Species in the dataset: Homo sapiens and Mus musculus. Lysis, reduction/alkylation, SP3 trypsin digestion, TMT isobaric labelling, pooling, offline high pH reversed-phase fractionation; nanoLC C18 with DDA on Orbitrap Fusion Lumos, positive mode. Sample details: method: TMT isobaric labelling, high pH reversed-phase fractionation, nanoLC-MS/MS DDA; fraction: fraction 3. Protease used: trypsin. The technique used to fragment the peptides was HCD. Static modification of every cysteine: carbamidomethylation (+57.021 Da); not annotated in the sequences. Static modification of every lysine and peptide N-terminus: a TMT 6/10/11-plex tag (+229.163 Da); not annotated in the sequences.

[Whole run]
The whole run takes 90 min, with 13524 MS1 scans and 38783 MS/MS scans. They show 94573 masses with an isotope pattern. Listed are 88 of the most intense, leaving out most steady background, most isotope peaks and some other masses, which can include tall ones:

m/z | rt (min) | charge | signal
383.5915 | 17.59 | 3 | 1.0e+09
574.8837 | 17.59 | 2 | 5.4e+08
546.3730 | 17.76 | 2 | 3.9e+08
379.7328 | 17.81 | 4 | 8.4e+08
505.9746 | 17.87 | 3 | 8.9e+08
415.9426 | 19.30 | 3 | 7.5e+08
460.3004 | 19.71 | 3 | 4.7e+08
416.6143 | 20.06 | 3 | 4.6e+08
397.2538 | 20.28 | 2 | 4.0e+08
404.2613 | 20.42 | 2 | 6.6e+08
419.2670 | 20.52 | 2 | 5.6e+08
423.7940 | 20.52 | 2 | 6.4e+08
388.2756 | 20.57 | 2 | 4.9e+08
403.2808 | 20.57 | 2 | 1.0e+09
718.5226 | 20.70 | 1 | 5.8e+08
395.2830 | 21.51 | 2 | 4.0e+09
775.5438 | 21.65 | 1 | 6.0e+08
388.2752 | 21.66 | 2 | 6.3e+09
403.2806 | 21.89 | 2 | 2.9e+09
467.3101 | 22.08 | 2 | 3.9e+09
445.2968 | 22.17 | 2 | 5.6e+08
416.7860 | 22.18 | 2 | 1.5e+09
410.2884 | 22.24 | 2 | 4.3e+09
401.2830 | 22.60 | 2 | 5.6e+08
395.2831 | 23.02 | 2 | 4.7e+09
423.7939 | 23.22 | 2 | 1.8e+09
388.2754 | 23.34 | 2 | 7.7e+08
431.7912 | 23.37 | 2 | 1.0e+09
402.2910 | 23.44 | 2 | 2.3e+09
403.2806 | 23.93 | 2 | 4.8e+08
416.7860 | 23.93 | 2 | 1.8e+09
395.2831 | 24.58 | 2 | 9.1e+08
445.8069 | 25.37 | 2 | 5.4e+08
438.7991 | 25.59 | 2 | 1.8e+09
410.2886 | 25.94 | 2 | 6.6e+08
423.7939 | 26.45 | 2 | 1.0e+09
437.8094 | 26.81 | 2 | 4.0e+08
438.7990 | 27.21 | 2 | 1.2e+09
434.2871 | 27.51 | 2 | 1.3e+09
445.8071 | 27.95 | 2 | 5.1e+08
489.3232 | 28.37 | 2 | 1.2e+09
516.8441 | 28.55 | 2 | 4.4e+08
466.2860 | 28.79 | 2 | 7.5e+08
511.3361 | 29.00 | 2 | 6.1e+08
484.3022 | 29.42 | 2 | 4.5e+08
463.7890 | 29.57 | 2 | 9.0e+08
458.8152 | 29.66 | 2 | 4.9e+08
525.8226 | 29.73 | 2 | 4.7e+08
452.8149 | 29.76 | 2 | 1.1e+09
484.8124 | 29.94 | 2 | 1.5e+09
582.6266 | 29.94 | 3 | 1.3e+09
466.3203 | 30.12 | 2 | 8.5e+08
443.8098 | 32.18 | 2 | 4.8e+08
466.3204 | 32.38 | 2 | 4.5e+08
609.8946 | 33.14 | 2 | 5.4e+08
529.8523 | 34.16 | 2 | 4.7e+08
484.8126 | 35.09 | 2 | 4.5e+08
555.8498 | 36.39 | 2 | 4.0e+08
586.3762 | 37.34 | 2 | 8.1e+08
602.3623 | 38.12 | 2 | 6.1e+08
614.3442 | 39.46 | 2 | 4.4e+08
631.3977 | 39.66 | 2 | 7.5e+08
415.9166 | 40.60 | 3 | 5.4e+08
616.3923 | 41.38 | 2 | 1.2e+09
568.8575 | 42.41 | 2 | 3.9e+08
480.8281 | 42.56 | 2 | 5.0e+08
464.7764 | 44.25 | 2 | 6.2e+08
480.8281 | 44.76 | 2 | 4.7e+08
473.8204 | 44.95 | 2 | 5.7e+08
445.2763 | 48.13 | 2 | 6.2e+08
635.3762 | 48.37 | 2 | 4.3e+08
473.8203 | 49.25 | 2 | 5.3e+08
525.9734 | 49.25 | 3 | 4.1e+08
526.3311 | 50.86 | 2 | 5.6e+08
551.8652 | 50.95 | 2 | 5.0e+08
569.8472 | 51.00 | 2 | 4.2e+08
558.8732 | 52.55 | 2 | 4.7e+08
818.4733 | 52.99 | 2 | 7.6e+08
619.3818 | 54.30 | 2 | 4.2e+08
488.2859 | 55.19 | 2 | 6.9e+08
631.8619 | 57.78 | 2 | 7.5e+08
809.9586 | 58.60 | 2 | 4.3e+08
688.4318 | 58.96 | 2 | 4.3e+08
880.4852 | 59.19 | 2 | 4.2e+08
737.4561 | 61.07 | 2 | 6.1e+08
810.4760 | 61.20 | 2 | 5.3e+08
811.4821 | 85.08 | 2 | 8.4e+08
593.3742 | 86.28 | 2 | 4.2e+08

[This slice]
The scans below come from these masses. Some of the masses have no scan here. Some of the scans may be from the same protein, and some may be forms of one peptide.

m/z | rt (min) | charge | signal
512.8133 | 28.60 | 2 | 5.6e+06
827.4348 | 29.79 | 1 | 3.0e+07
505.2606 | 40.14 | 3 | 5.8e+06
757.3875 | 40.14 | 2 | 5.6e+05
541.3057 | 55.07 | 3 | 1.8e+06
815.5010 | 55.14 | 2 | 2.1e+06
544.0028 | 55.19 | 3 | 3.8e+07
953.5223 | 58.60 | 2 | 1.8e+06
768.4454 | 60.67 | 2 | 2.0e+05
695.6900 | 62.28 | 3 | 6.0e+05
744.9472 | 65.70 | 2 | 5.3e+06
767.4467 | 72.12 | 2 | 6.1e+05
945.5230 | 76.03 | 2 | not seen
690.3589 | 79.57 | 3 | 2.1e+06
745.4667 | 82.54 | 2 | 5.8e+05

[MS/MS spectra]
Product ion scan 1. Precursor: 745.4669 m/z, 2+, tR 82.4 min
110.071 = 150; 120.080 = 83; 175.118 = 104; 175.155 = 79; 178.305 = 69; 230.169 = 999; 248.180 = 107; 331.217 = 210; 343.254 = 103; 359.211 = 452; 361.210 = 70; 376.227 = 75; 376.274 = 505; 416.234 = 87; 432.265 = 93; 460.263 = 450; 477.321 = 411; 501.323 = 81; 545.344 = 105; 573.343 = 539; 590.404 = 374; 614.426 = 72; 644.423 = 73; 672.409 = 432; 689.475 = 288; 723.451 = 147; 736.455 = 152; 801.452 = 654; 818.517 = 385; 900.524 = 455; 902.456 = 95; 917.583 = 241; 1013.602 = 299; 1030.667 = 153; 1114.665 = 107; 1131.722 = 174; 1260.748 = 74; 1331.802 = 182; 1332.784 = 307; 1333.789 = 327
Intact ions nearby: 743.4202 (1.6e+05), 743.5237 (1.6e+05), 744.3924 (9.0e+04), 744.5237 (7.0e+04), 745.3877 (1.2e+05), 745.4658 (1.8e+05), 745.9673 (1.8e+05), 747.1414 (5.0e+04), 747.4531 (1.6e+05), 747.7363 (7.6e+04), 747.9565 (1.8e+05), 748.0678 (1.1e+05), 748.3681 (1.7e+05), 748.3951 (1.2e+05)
Ranked matches:
- ETLVEVLTK (99%)
Peak assignments:
110.071 = 150 "?"; 120.080 = 83 "?"; 175.118 = 104 "?"; 175.155 = 79 "?"; 178.305 = 69 "?"; 230.169 = 999 "tag ion"; 248.180 = 107 "?"; 331.217 = 210 "a1"; 343.254 = 103 "?"; 359.211 = 452 "b1"; 361.210 = 70 "?"; 376.227 = 75 "?"; 376.274 = 505 "y1"; 416.234 = 87 "?"; 432.265 = 93 "a2"; 460.263 = 450 "b2"; 477.321 = 411 "y2"; 501.323 = 81 "?"; 545.344 = 105 "a3"; 573.343 = 539 "b3"; 590.404 = 374 "y3"; 614.426 = 72 "?"; 644.423 = 73 "?"; 672.409 = 432 "b4"; 689.475 = 288 "y4"; 723.451 = 147 "?"; 736.455 = 152 "precursor-18(2+)"; 801.452 = 654 "b5"; 818.517 = 385 "y5"; 900.524 = 455 "b6"; 902.456 = 95 "?"; 917.583 = 241 "y6"; 1013.602 = 299 "b7"; 1030.667 = 153 "y7"; 1114.665 = 107 "b8"; 1131.722 = 174 "y8"; 1260.748 = 74 "?"; 1331.802 = 182 "?"; 1332.784 = 307 "?"; 1333.789 = 327 "?"

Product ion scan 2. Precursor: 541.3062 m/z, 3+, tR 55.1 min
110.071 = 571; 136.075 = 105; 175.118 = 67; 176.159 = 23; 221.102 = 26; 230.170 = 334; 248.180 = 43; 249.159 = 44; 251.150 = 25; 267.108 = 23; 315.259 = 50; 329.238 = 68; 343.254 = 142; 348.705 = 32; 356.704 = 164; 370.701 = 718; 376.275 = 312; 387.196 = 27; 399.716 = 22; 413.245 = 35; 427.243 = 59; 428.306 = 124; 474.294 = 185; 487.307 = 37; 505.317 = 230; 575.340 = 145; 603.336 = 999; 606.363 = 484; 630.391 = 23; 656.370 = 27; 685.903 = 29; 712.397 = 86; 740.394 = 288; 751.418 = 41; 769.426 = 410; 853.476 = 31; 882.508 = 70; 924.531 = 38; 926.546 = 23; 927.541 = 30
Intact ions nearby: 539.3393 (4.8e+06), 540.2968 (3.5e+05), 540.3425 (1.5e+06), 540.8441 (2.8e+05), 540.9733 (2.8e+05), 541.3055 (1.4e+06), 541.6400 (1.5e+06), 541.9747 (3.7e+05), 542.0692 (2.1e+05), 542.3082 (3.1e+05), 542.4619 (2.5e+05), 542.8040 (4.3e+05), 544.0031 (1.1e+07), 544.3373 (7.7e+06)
Ranked matches:
- LMEHLYTEK (99%)
Peak assignments:
110.071 = 571 "H immonium"; 136.075 = 105 "Y immonium"; 175.118 = 67 "?"; 176.159 = 23 "?"; 221.102 = 26 "?"; 230.170 = 334 "tag ion"; 248.180 = 43 "?"; 249.159 = 44 "?"; 251.150 = 25 "int HL"; 267.108 = 23 "int EH"; 315.259 = 50 "a1"; 329.238 = 68 "?"; 343.254 = 142 "b1"; 348.705 = 32 "?"; 356.704 = 164 "?"; 370.701 = 718 "b4(2+)"; 376.275 = 312 "y1"; 387.196 = 27 "?"; 399.716 = 22 "?"; 413.245 = 35 "?"; 427.243 = 59 "b5(2+)"; 428.306 = 124 "?"; 474.294 = 185 "b2"; 487.307 = 37 "y2-18"; 505.317 = 230 "y2"; 575.340 = 145 "a3"; 603.336 = 999 "b3"; 606.363 = 484 "y3"; 630.391 = 23 "?"; 656.370 = 27 "?"; 685.903 = 29 "?"; 712.397 = 86 "a4"; 740.394 = 288 "b4"; 751.418 = 41 "y4-18"; 769.426 = 410 "y4"; 853.476 = 31 "b5"; 882.508 = 70 "y5"; 924.531 = 38 "?"; 926.546 = 23 "?"; 927.541 = 30 "?"

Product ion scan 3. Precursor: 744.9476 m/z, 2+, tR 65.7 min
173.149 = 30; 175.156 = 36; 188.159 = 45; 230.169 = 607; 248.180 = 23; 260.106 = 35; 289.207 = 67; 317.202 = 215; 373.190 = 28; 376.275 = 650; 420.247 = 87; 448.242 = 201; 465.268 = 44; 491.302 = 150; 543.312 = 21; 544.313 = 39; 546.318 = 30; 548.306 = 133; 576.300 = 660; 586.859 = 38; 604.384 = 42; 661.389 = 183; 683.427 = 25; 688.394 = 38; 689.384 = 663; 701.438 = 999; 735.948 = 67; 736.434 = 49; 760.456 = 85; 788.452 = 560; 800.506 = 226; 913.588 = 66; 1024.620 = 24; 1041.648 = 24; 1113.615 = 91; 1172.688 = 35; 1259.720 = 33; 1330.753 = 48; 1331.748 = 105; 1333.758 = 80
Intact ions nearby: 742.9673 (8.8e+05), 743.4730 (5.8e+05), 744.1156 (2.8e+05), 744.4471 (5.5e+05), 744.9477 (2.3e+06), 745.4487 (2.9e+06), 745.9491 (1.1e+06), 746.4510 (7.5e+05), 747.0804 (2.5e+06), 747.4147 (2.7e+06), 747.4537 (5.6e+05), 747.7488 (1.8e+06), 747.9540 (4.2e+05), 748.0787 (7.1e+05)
Ranked matches:
- SMQIVPLDK (99%)
Peak assignments:
173.149 = 30 "?"; 175.156 = 36 "?"; 188.159 = 45 "?"; 230.169 = 607 "tag ion"; 248.180 = 23 "?"; 260.106 = 35 "int MQ"; 289.207 = 67 "a1"; 317.202 = 215 "b1"; 373.190 = 28 "int MQI"; 376.275 = 650 "y1"; 420.247 = 87 "a2"; 448.242 = 201 "b2"; 465.268 = 44 "?"; 491.302 = 150 "y2"; 543.312 = 21 "?"; 544.313 = 39 "?"; 546.318 = 30 "?"; 548.306 = 133 "a3"; 576.300 = 660 "b3"; 586.859 = 38 "?"; 604.384 = 42 "y3"; 661.389 = 183 "a4"; 683.427 = 25 "y4-18"; 688.394 = 38 "?"; 689.384 = 663 "b4"; 701.438 = 999 "y4"; 735.948 = 67 "?"; 736.434 = 49 "precursor-17(2+)"; 760.456 = 85 "a5"; 788.452 = 560 "b5"; 800.506 = 226 "y5"; 913.588 = 66 "y6"; 1024.620 = 24 "y7-17"; 1041.648 = 24 "y7"; 1113.615 = 91 "b8"; 1172.688 = 35 "y8"; 1259.720 = 33 "?"; 1330.753 = 48 "?"; 1331.748 = 105 "?"; 1333.758 = 80 "?"

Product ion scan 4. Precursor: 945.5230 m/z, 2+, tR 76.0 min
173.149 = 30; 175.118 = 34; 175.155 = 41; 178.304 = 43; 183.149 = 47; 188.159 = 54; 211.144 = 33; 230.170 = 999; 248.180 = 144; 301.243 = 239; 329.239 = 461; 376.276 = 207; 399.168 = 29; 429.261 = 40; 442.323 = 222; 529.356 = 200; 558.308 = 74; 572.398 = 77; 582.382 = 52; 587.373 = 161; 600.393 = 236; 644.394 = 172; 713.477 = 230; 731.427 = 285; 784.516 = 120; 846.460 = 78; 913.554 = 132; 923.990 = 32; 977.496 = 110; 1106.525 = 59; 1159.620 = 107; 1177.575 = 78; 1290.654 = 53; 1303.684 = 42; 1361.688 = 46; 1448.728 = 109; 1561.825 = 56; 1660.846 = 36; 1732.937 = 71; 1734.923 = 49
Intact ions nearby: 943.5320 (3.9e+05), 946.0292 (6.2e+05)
Ranked matches:
- VISALAEMDSGPNK (99%)
Peak assignments:
173.149 = 30 "?"; 175.118 = 34 "?"; 175.155 = 41 "?"; 178.304 = 43 "?"; 183.149 = 47 "?"; 188.159 = 54 "?"; 211.144 = 33 "?"; 230.170 = 999 "tag ion"; 248.180 = 144 "?"; 301.243 = 239 "a1"; 329.239 = 461 "b1"; 376.276 = 207 "y1"; 399.168 = 29 "?"; 429.261 = 40 "?"; 442.323 = 222 "b2"; 529.356 = 200 "b3"; 558.308 = 74 "?"; 572.398 = 77 "a4"; 582.382 = 52 "b4-18"; 587.373 = 161 "y3"; 600.393 = 236 "b4"; 644.394 = 172 "y4"; 713.477 = 230 "b5"; 731.427 = 285 "y5"; 784.516 = 120 "b6"; 846.460 = 78 "y6"; 913.554 = 132 "b7"; 923.990 = 32 "?"; 977.496 = 110 "y7"; 1106.525 = 59 "y8"; 1159.620 = 107 "b9"; 1177.575 = 78 "y9"; 1290.654 = 53 "y10"; 1303.684 = 42 "b11"; 1361.688 = 46 "y11"; 1448.728 = 109 "y12"; 1561.825 = 56 "y13"; 1660.846 = 36 "?"; 1732.937 = 71 "?"; 1734.923 = 49 "?"

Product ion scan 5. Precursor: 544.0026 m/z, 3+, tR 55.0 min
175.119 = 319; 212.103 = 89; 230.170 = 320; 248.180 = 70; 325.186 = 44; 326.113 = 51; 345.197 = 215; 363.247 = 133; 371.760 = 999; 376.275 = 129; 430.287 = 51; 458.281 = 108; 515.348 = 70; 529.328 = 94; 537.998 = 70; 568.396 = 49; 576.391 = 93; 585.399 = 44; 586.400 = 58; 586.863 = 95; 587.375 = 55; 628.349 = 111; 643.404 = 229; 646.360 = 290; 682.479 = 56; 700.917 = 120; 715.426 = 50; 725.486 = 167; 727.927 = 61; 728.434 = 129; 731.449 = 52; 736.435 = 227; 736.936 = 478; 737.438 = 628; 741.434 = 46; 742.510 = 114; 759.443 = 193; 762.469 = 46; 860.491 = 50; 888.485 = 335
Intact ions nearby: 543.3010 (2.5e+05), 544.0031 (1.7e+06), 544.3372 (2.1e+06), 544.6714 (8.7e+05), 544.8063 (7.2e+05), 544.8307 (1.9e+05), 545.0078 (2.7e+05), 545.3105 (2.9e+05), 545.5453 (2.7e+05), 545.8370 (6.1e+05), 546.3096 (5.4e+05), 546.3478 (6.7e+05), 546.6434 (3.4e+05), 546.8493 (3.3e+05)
Ranked matches:
- DISTLEPLKR (99%)
Peak assignments:
175.119 = 319 "y1"; 212.103 = 89 "?"; 230.170 = 320 "tag ion"; 248.180 = 70 "?"; 325.186 = 44 "?"; 326.113 = 51 "?"; 345.197 = 215 "b1"; 363.247 = 133 "y4-17(2+)"; 371.760 = 999 "y4(2+)"; 376.275 = 129 "?"; 430.287 = 51 "a2"; 458.281 = 108 "b2"; 515.348 = 70 "y2-17"; 529.328 = 94 "?"; 537.998 = 70 "precursor-18(3+)"; 568.396 = 49 "?"; 576.391 = 93 "?"; 585.399 = 44 "?"; 586.400 = 58 "?"; 586.863 = 95 "y8(2+)"; 587.375 = 55 "?"; 628.349 = 111 "b4-18"; 643.404 = 229 "y9(2+)"; 646.360 = 290 "b4"; 682.479 = 56 "?"; 700.917 = 120 "?"; 715.426 = 50 "?"; 725.486 = 167 "y4-17"; 727.927 = 61 "?"; 728.434 = 129 "?"; 731.449 = 52 "a5"; 736.435 = 227 "?"; 736.936 = 478 "?"; 737.438 = 628 "?"; 741.434 = 46 "b5-18"; 742.510 = 114 "y4"; 759.443 = 193 "b5"; 762.469 = 46 "?"; 860.491 = 50 "a6"; 888.485 = 335 "b6"

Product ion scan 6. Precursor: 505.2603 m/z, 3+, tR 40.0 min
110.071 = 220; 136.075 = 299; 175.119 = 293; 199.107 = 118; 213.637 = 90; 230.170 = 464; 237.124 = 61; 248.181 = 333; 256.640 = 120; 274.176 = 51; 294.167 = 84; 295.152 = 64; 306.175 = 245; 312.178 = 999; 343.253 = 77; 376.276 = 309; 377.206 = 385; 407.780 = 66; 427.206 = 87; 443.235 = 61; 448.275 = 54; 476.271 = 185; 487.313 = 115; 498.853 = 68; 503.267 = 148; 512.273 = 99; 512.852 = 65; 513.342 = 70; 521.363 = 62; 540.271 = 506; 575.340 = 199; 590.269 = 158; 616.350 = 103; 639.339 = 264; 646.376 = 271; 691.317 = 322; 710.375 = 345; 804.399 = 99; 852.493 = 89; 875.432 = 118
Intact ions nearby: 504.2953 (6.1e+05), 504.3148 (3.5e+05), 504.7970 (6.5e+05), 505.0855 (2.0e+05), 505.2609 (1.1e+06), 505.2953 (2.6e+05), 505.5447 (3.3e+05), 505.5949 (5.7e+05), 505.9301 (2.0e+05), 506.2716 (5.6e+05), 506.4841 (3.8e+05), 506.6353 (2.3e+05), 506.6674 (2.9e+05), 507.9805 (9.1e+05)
Ranked matches:
- M(+15.99)YVALTYDHR (99%)
Peak assignments:
110.071 = 220 "H immonium"; 136.075 = 299 "Y immonium"; 175.119 = 293 "y1"; 199.107 = 118 "?"; 213.637 = 90 "?"; 230.170 = 464 "tag ion"; 237.124 = 61 "?"; 248.181 = 333 "?"; 256.640 = 120 "?"; 274.176 = 51 "?"; 294.167 = 84 "y2-18"; 295.152 = 64 "y2-17"; 306.175 = 245 "?"; 312.178 = 999 "y2"; 343.253 = 77 "?"; 376.276 = 309 "?"; 377.206 = 385 "b1"; 407.780 = 66 "?"; 427.206 = 87 "y3"; 443.235 = 61 "?"; 448.275 = 54 "?"; 476.271 = 185 "b2-64"; 487.313 = 115 "?"; 498.853 = 68 "?"; 503.267 = 148 "?"; 512.273 = 99 "a2"; 512.852 = 65 "?"; 513.342 = 70 "?"; 521.363 = 62 "?"; 540.271 = 506 "b2"; 575.340 = 199 "b3-64"; 590.269 = 158 "y4"; 616.350 = 103 "?"; 639.339 = 264 "b3"; 646.376 = 271 "b4-64"; 691.317 = 322 "y5"; 710.375 = 345 "b4"; 804.399 = 99 "y6"; 852.493 = 89 "?"; 875.432 = 118 "y7"

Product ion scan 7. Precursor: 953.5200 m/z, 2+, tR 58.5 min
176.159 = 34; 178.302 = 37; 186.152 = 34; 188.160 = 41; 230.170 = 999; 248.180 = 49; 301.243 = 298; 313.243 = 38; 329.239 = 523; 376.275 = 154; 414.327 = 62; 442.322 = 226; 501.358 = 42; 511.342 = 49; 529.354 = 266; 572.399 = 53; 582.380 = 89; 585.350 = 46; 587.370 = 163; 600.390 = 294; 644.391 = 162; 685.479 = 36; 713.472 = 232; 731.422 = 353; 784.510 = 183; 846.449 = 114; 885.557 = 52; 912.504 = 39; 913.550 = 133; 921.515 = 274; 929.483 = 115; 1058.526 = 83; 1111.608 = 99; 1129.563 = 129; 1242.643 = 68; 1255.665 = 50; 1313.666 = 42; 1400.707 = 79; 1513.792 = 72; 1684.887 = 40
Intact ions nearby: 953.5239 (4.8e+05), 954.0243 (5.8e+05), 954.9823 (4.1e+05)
Relative to scan 4, this peptide measures about 15.99 Da heavier. Recurring here: scan 4's b5, b6, b7, y1, y3, y4, y5 and y6.
Ranked matches:
- VISALAEM(+15.99)DSGPNK (99%)
Peak assignments:
176.159 = 34 "?"; 178.302 = 37 "?"; 186.152 = 34 "?"; 188.160 = 41 "?"; 230.170 = 999 "tag ion"; 248.180 = 49 "?"; 301.243 = 298 "a1"; 313.243 = 38 "?"; 329.239 = 523 "b1"; 376.275 = 154 "y1"; 414.327 = 62 "a2"; 442.322 = 226 "b2"; 501.358 = 42 "a3"; 511.342 = 49 "b3-18"; 529.354 = 266 "b3"; 572.399 = 53 "a4"; 582.380 = 89 "b4-18"; 585.350 = 46 "?"; 587.370 = 163 "y3"; 600.390 = 294 "b4"; 644.391 = 162 "y4"; 685.479 = 36 "a5"; 713.472 = 232 "b5"; 731.422 = 353 "y5"; 784.510 = 183 "b6"; 846.449 = 114 "y6"; 885.557 = 52 "a7"; 912.504 = 39 "?"; 913.550 = 133 "b7"; 921.515 = 274 "precursor-64(2+)"; 929.483 = 115 "y7-64"; 1058.526 = 83 "y8-64"; 1111.608 = 99 "?"; 1129.563 = 129 "y9-64"; 1242.643 = 68 "y10-64"; 1255.665 = 50 "b11-64"; 1313.666 = 42 "?"; 1400.707 = 79 "?"; 1513.792 = 72 "y13-64"; 1684.887 = 40 "?"

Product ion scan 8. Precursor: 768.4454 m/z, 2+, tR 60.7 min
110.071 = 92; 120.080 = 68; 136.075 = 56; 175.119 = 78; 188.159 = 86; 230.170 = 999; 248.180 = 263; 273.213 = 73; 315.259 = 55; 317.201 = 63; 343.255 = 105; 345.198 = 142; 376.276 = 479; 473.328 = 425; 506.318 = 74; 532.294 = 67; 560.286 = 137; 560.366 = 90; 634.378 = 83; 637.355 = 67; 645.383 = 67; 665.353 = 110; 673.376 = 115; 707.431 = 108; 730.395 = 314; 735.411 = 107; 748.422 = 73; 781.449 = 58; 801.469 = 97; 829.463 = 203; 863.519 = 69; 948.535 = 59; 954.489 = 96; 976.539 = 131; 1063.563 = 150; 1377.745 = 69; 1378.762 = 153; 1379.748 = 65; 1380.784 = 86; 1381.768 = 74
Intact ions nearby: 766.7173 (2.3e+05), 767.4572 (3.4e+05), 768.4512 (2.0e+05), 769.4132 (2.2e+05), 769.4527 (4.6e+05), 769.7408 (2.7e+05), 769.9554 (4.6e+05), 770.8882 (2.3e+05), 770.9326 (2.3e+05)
Ranked matches:
- DGGTLGVFSPK (99%)
Peak assignments:
110.071 = 92 "?"; 120.080 = 68 "F immonium"; 136.075 = 56 "?"; 175.119 = 78 "?"; 188.159 = 86 "?"; 230.170 = 999 "tag ion"; 248.180 = 263 "?"; 273.213 = 73 "?"; 315.259 = 55 "?"; 317.201 = 63 "a1"; 343.255 = 105 "?"; 345.198 = 142 "b1"; 376.276 = 479 "y1"; 473.328 = 425 "y2"; 506.318 = 74 "?"; 532.294 = 67 "a4"; 560.286 = 137 "b4"; 560.366 = 90 "y3"; 634.378 = 83 "?"; 637.355 = 67 "?"; 645.383 = 67 "a5"; 665.353 = 110 "?"; 673.376 = 115 "b5"; 707.431 = 108 "y4"; 730.395 = 314 "b6"; 735.411 = 107 "?"; 748.422 = 73 "?"; 781.449 = 58 "?"; 801.469 = 97 "a7"; 829.463 = 203 "b7"; 863.519 = 69 "y6"; 948.535 = 59 "a8"; 954.489 = 96 "?"; 976.539 = 131 "b8"; 1063.563 = 150 "b9"; 1377.745 = 69 "?"; 1378.762 = 153 "?"; 1379.748 = 65 "?"; 1380.784 = 86 "?"; 1381.768 = 74 "?"

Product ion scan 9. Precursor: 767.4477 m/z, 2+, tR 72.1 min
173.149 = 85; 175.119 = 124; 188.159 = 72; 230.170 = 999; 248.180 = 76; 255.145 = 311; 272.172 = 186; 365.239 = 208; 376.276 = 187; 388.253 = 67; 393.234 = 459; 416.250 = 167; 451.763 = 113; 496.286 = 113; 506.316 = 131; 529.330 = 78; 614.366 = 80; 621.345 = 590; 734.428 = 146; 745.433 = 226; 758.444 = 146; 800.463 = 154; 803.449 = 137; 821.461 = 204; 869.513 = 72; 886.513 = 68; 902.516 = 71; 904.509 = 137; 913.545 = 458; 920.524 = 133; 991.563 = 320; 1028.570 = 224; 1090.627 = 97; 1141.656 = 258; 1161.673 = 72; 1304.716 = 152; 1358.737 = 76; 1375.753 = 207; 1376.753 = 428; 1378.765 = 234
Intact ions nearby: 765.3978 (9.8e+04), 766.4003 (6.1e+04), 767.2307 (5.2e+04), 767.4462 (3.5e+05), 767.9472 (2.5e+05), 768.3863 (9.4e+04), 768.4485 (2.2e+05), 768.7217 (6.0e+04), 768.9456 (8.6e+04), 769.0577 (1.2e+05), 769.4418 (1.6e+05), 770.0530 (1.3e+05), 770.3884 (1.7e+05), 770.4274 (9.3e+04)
Ranked matches:
- YIDISVAVATPR (99%)
Peak assignments:
173.149 = 85 "?"; 175.119 = 124 "y1"; 188.159 = 72 "?"; 230.170 = 999 "tag ion"; 248.180 = 76 "?"; 255.145 = 311 "y2-17"; 272.172 = 186 "y2"; 365.239 = 208 "a1"; 376.276 = 187 "?"; 388.253 = 67 "?"; 393.234 = 459 "b1"; 416.250 = 167 "?"; 451.763 = 113 "?"; 496.286 = 113 "?"; 506.316 = 131 "b2"; 529.330 = 78 "?"; 614.366 = 80 "y6"; 621.345 = 590 "b3"; 734.428 = 146 "b4"; 745.433 = 226 "?"; 758.444 = 146 "precursor-18(2+)"; 800.463 = 154 "y8"; 803.449 = 137 "b5-18"; 821.461 = 204 "b5"; 869.513 = 72 "?"; 886.513 = 68 "?"; 902.516 = 71 "b6-18"; 904.509 = 137 "?"; 913.545 = 458 "y9"; 920.524 = 133 "b6"; 991.563 = 320 "b7"; 1028.570 = 224 "y10"; 1090.627 = 97 "b8"; 1141.656 = 258 "y11"; 1161.673 = 72 "b9"; 1304.716 = 152 "?"; 1358.737 = 76 "?"; 1375.753 = 207 "?"; 1376.753 = 428 "?"; 1378.765 = 234 "?"

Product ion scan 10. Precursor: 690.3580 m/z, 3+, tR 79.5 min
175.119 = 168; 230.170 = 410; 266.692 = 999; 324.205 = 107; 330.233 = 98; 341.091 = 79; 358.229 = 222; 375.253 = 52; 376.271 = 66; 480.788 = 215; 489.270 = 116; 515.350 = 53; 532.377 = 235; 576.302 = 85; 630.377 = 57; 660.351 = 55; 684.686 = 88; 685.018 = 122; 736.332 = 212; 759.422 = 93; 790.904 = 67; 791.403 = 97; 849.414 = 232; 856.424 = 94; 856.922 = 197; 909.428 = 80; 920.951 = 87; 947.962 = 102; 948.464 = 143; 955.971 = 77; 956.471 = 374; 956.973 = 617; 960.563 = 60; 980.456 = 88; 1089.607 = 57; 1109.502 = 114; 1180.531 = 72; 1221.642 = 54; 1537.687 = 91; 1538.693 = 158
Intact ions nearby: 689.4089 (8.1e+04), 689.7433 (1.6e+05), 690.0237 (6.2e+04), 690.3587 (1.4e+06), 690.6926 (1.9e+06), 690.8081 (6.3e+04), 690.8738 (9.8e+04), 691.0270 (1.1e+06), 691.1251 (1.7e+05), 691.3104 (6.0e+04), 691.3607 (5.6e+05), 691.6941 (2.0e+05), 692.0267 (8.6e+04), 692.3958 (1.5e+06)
Ranked matches:
- QMSCLMEALEDKR (99%)
Peak assignments:
175.119 = 168 "y1"; 230.170 = 410 "tag ion"; 266.692 = 999 "y2(2+)"; 324.205 = 107 "y3(2+)"; 330.233 = 98 "a1"; 341.091 = 79 "?"; 358.229 = 222 "b1"; 375.253 = 52 "?"; 376.271 = 66 "?"; 480.788 = 215 "y6(2+)"; 489.270 = 116 "b2"; 515.350 = 53 "y2-17"; 532.377 = 235 "y2"; 576.302 = 85 "b3"; 630.377 = 57 "y3-17"; 660.351 = 55 "?"; 684.686 = 88 "precursor-17(3+)"; 685.018 = 122 "precursor-17(3+)+i"; 736.332 = 212 "b4"; 759.422 = 93 "y4-17"; 790.904 = 67 "y11(2+)"; 791.403 = 97 "y11(2+)+i"; 849.414 = 232 "b5"; 856.424 = 94 "y12(2+)"; 856.922 = 197 "?"; 909.428 = 80 "?"; 920.951 = 87 "?"; 947.962 = 102 "?"; 948.464 = 143 "?"; 955.971 = 77 "?"; 956.471 = 374 "?"; 956.973 = 617 "?"; 960.563 = 60 "y6"; 980.456 = 88 "b6"; 1089.607 = 57 "y7"; 1109.502 = 114 "b7"; 1180.531 = 72 "b8"; 1221.642 = 54 "?"; 1537.687 = 91 "b11"; 1538.693 = 158 "b11+i"

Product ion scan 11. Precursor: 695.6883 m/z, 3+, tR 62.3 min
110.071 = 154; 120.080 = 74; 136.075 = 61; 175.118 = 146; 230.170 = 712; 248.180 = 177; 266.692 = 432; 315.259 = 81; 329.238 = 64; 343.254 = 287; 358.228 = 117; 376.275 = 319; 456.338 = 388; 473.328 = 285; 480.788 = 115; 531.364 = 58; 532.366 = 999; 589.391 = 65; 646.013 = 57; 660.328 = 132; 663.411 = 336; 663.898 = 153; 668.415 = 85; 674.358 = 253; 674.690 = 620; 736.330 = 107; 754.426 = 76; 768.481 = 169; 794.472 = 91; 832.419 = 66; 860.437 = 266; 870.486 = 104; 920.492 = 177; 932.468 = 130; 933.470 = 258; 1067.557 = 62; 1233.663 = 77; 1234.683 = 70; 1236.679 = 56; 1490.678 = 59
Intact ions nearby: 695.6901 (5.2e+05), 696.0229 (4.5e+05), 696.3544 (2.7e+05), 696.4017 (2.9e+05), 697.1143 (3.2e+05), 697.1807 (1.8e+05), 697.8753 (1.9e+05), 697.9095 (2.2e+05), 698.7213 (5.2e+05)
Relative to scan 10, the neutral mass is about 15.99 Da heavier. The peaks in common include that scan's b1, b4, y1, y2(2+) and y6(2+).
Ranked matches:
- QMSCLM(+15.99)EALEDKR (85%)
Peak assignments:
110.071 = 154 "?"; 120.080 = 74 "?"; 136.075 = 61 "?"; 175.118 = 146 "y1"; 230.170 = 712 "tag ion"; 248.180 = 177 "?"; 266.692 = 432 "y2(2+)"; 315.259 = 81 "?"; 329.238 = 64 "?"; 343.254 = 287 "?"; 358.228 = 117 "b1"; 376.275 = 319 "?"; 456.338 = 388 "?"; 473.328 = 285 "?"; 480.788 = 115 "y6(2+)"; 531.364 = 58 "?"; 532.366 = 999 "?"; 589.391 = 65 "?"; 646.013 = 57 "?"; 660.328 = 132 "?"; 663.411 = 336 "?"; 663.898 = 153 "?"; 668.415 = 85 "?"; 674.358 = 253 "precursor-64(3+)"; 674.690 = 620 "?"; 736.330 = 107 "b4"; 754.426 = 76 "?"; 768.481 = 169 "?"; 794.472 = 91 "?"; 832.419 = 66 "?"; 860.437 = 266 "?"; 870.486 = 104 "?"; 920.492 = 177 "?"; 932.468 = 130 "?"; 933.470 = 258 "?"; 1067.557 = 62 "?"; 1233.663 = 77 "?"; 1234.683 = 70 "?"; 1236.679 = 56 "?"; 1490.678 = 59 "?"

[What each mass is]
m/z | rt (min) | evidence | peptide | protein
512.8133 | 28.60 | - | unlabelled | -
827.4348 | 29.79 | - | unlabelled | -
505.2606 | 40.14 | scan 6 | M(+15.99)YVALTYDHR | Dlst
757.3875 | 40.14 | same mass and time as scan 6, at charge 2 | M(+15.99)YVALTYDHR | Dlst
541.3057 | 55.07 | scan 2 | LMEHLYTEK | Glg1
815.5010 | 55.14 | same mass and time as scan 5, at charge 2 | DISTLEPLKR | Anp32b
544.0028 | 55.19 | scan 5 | DISTLEPLKR | Anp32b
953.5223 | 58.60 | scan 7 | VISALAEM(+15.99)DSGPNK | Kif1a
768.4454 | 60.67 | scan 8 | DGGTLGVFSPK | Kif1a (or a close relative)
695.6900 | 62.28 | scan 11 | QMSCLM(+15.99)EALEDKR | Glg1
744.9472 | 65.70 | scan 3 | SMQIVPLDK | Gnl3
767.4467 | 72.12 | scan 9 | YIDISVAVATPR | Dlst
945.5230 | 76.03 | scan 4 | VISALAEMDSGPNK | Kif1a
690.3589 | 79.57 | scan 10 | QMSCLMEALEDKR | Glg1
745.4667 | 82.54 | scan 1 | ETLVEVLTK | Myo9b

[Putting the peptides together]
- Scans 2, 10 and 11: 2 peptides of Golgi apparatus protein 1 (Glg1, Q61543). These scans cover residues 525-533 and 1085-1097 of its 1175 residues.
- Scans 4, 7 and 8: 2 peptides of Kinesin-like protein KIF1A (Kif1a, P33173). These scans cover residues 281-294 and 479-489 of its 1695 residues. 1 of the peptides could also come from a close relative.
- Scans 6 and 9: 2 peptides of Dihydrolipoyllysine-residue succinyltransferase component of 2-oxoglutarate dehydrogenase complex, mitochondrial (Dlst, Q9D2G2). These scans cover residues 315-326 and 417-426 of its 454 residues.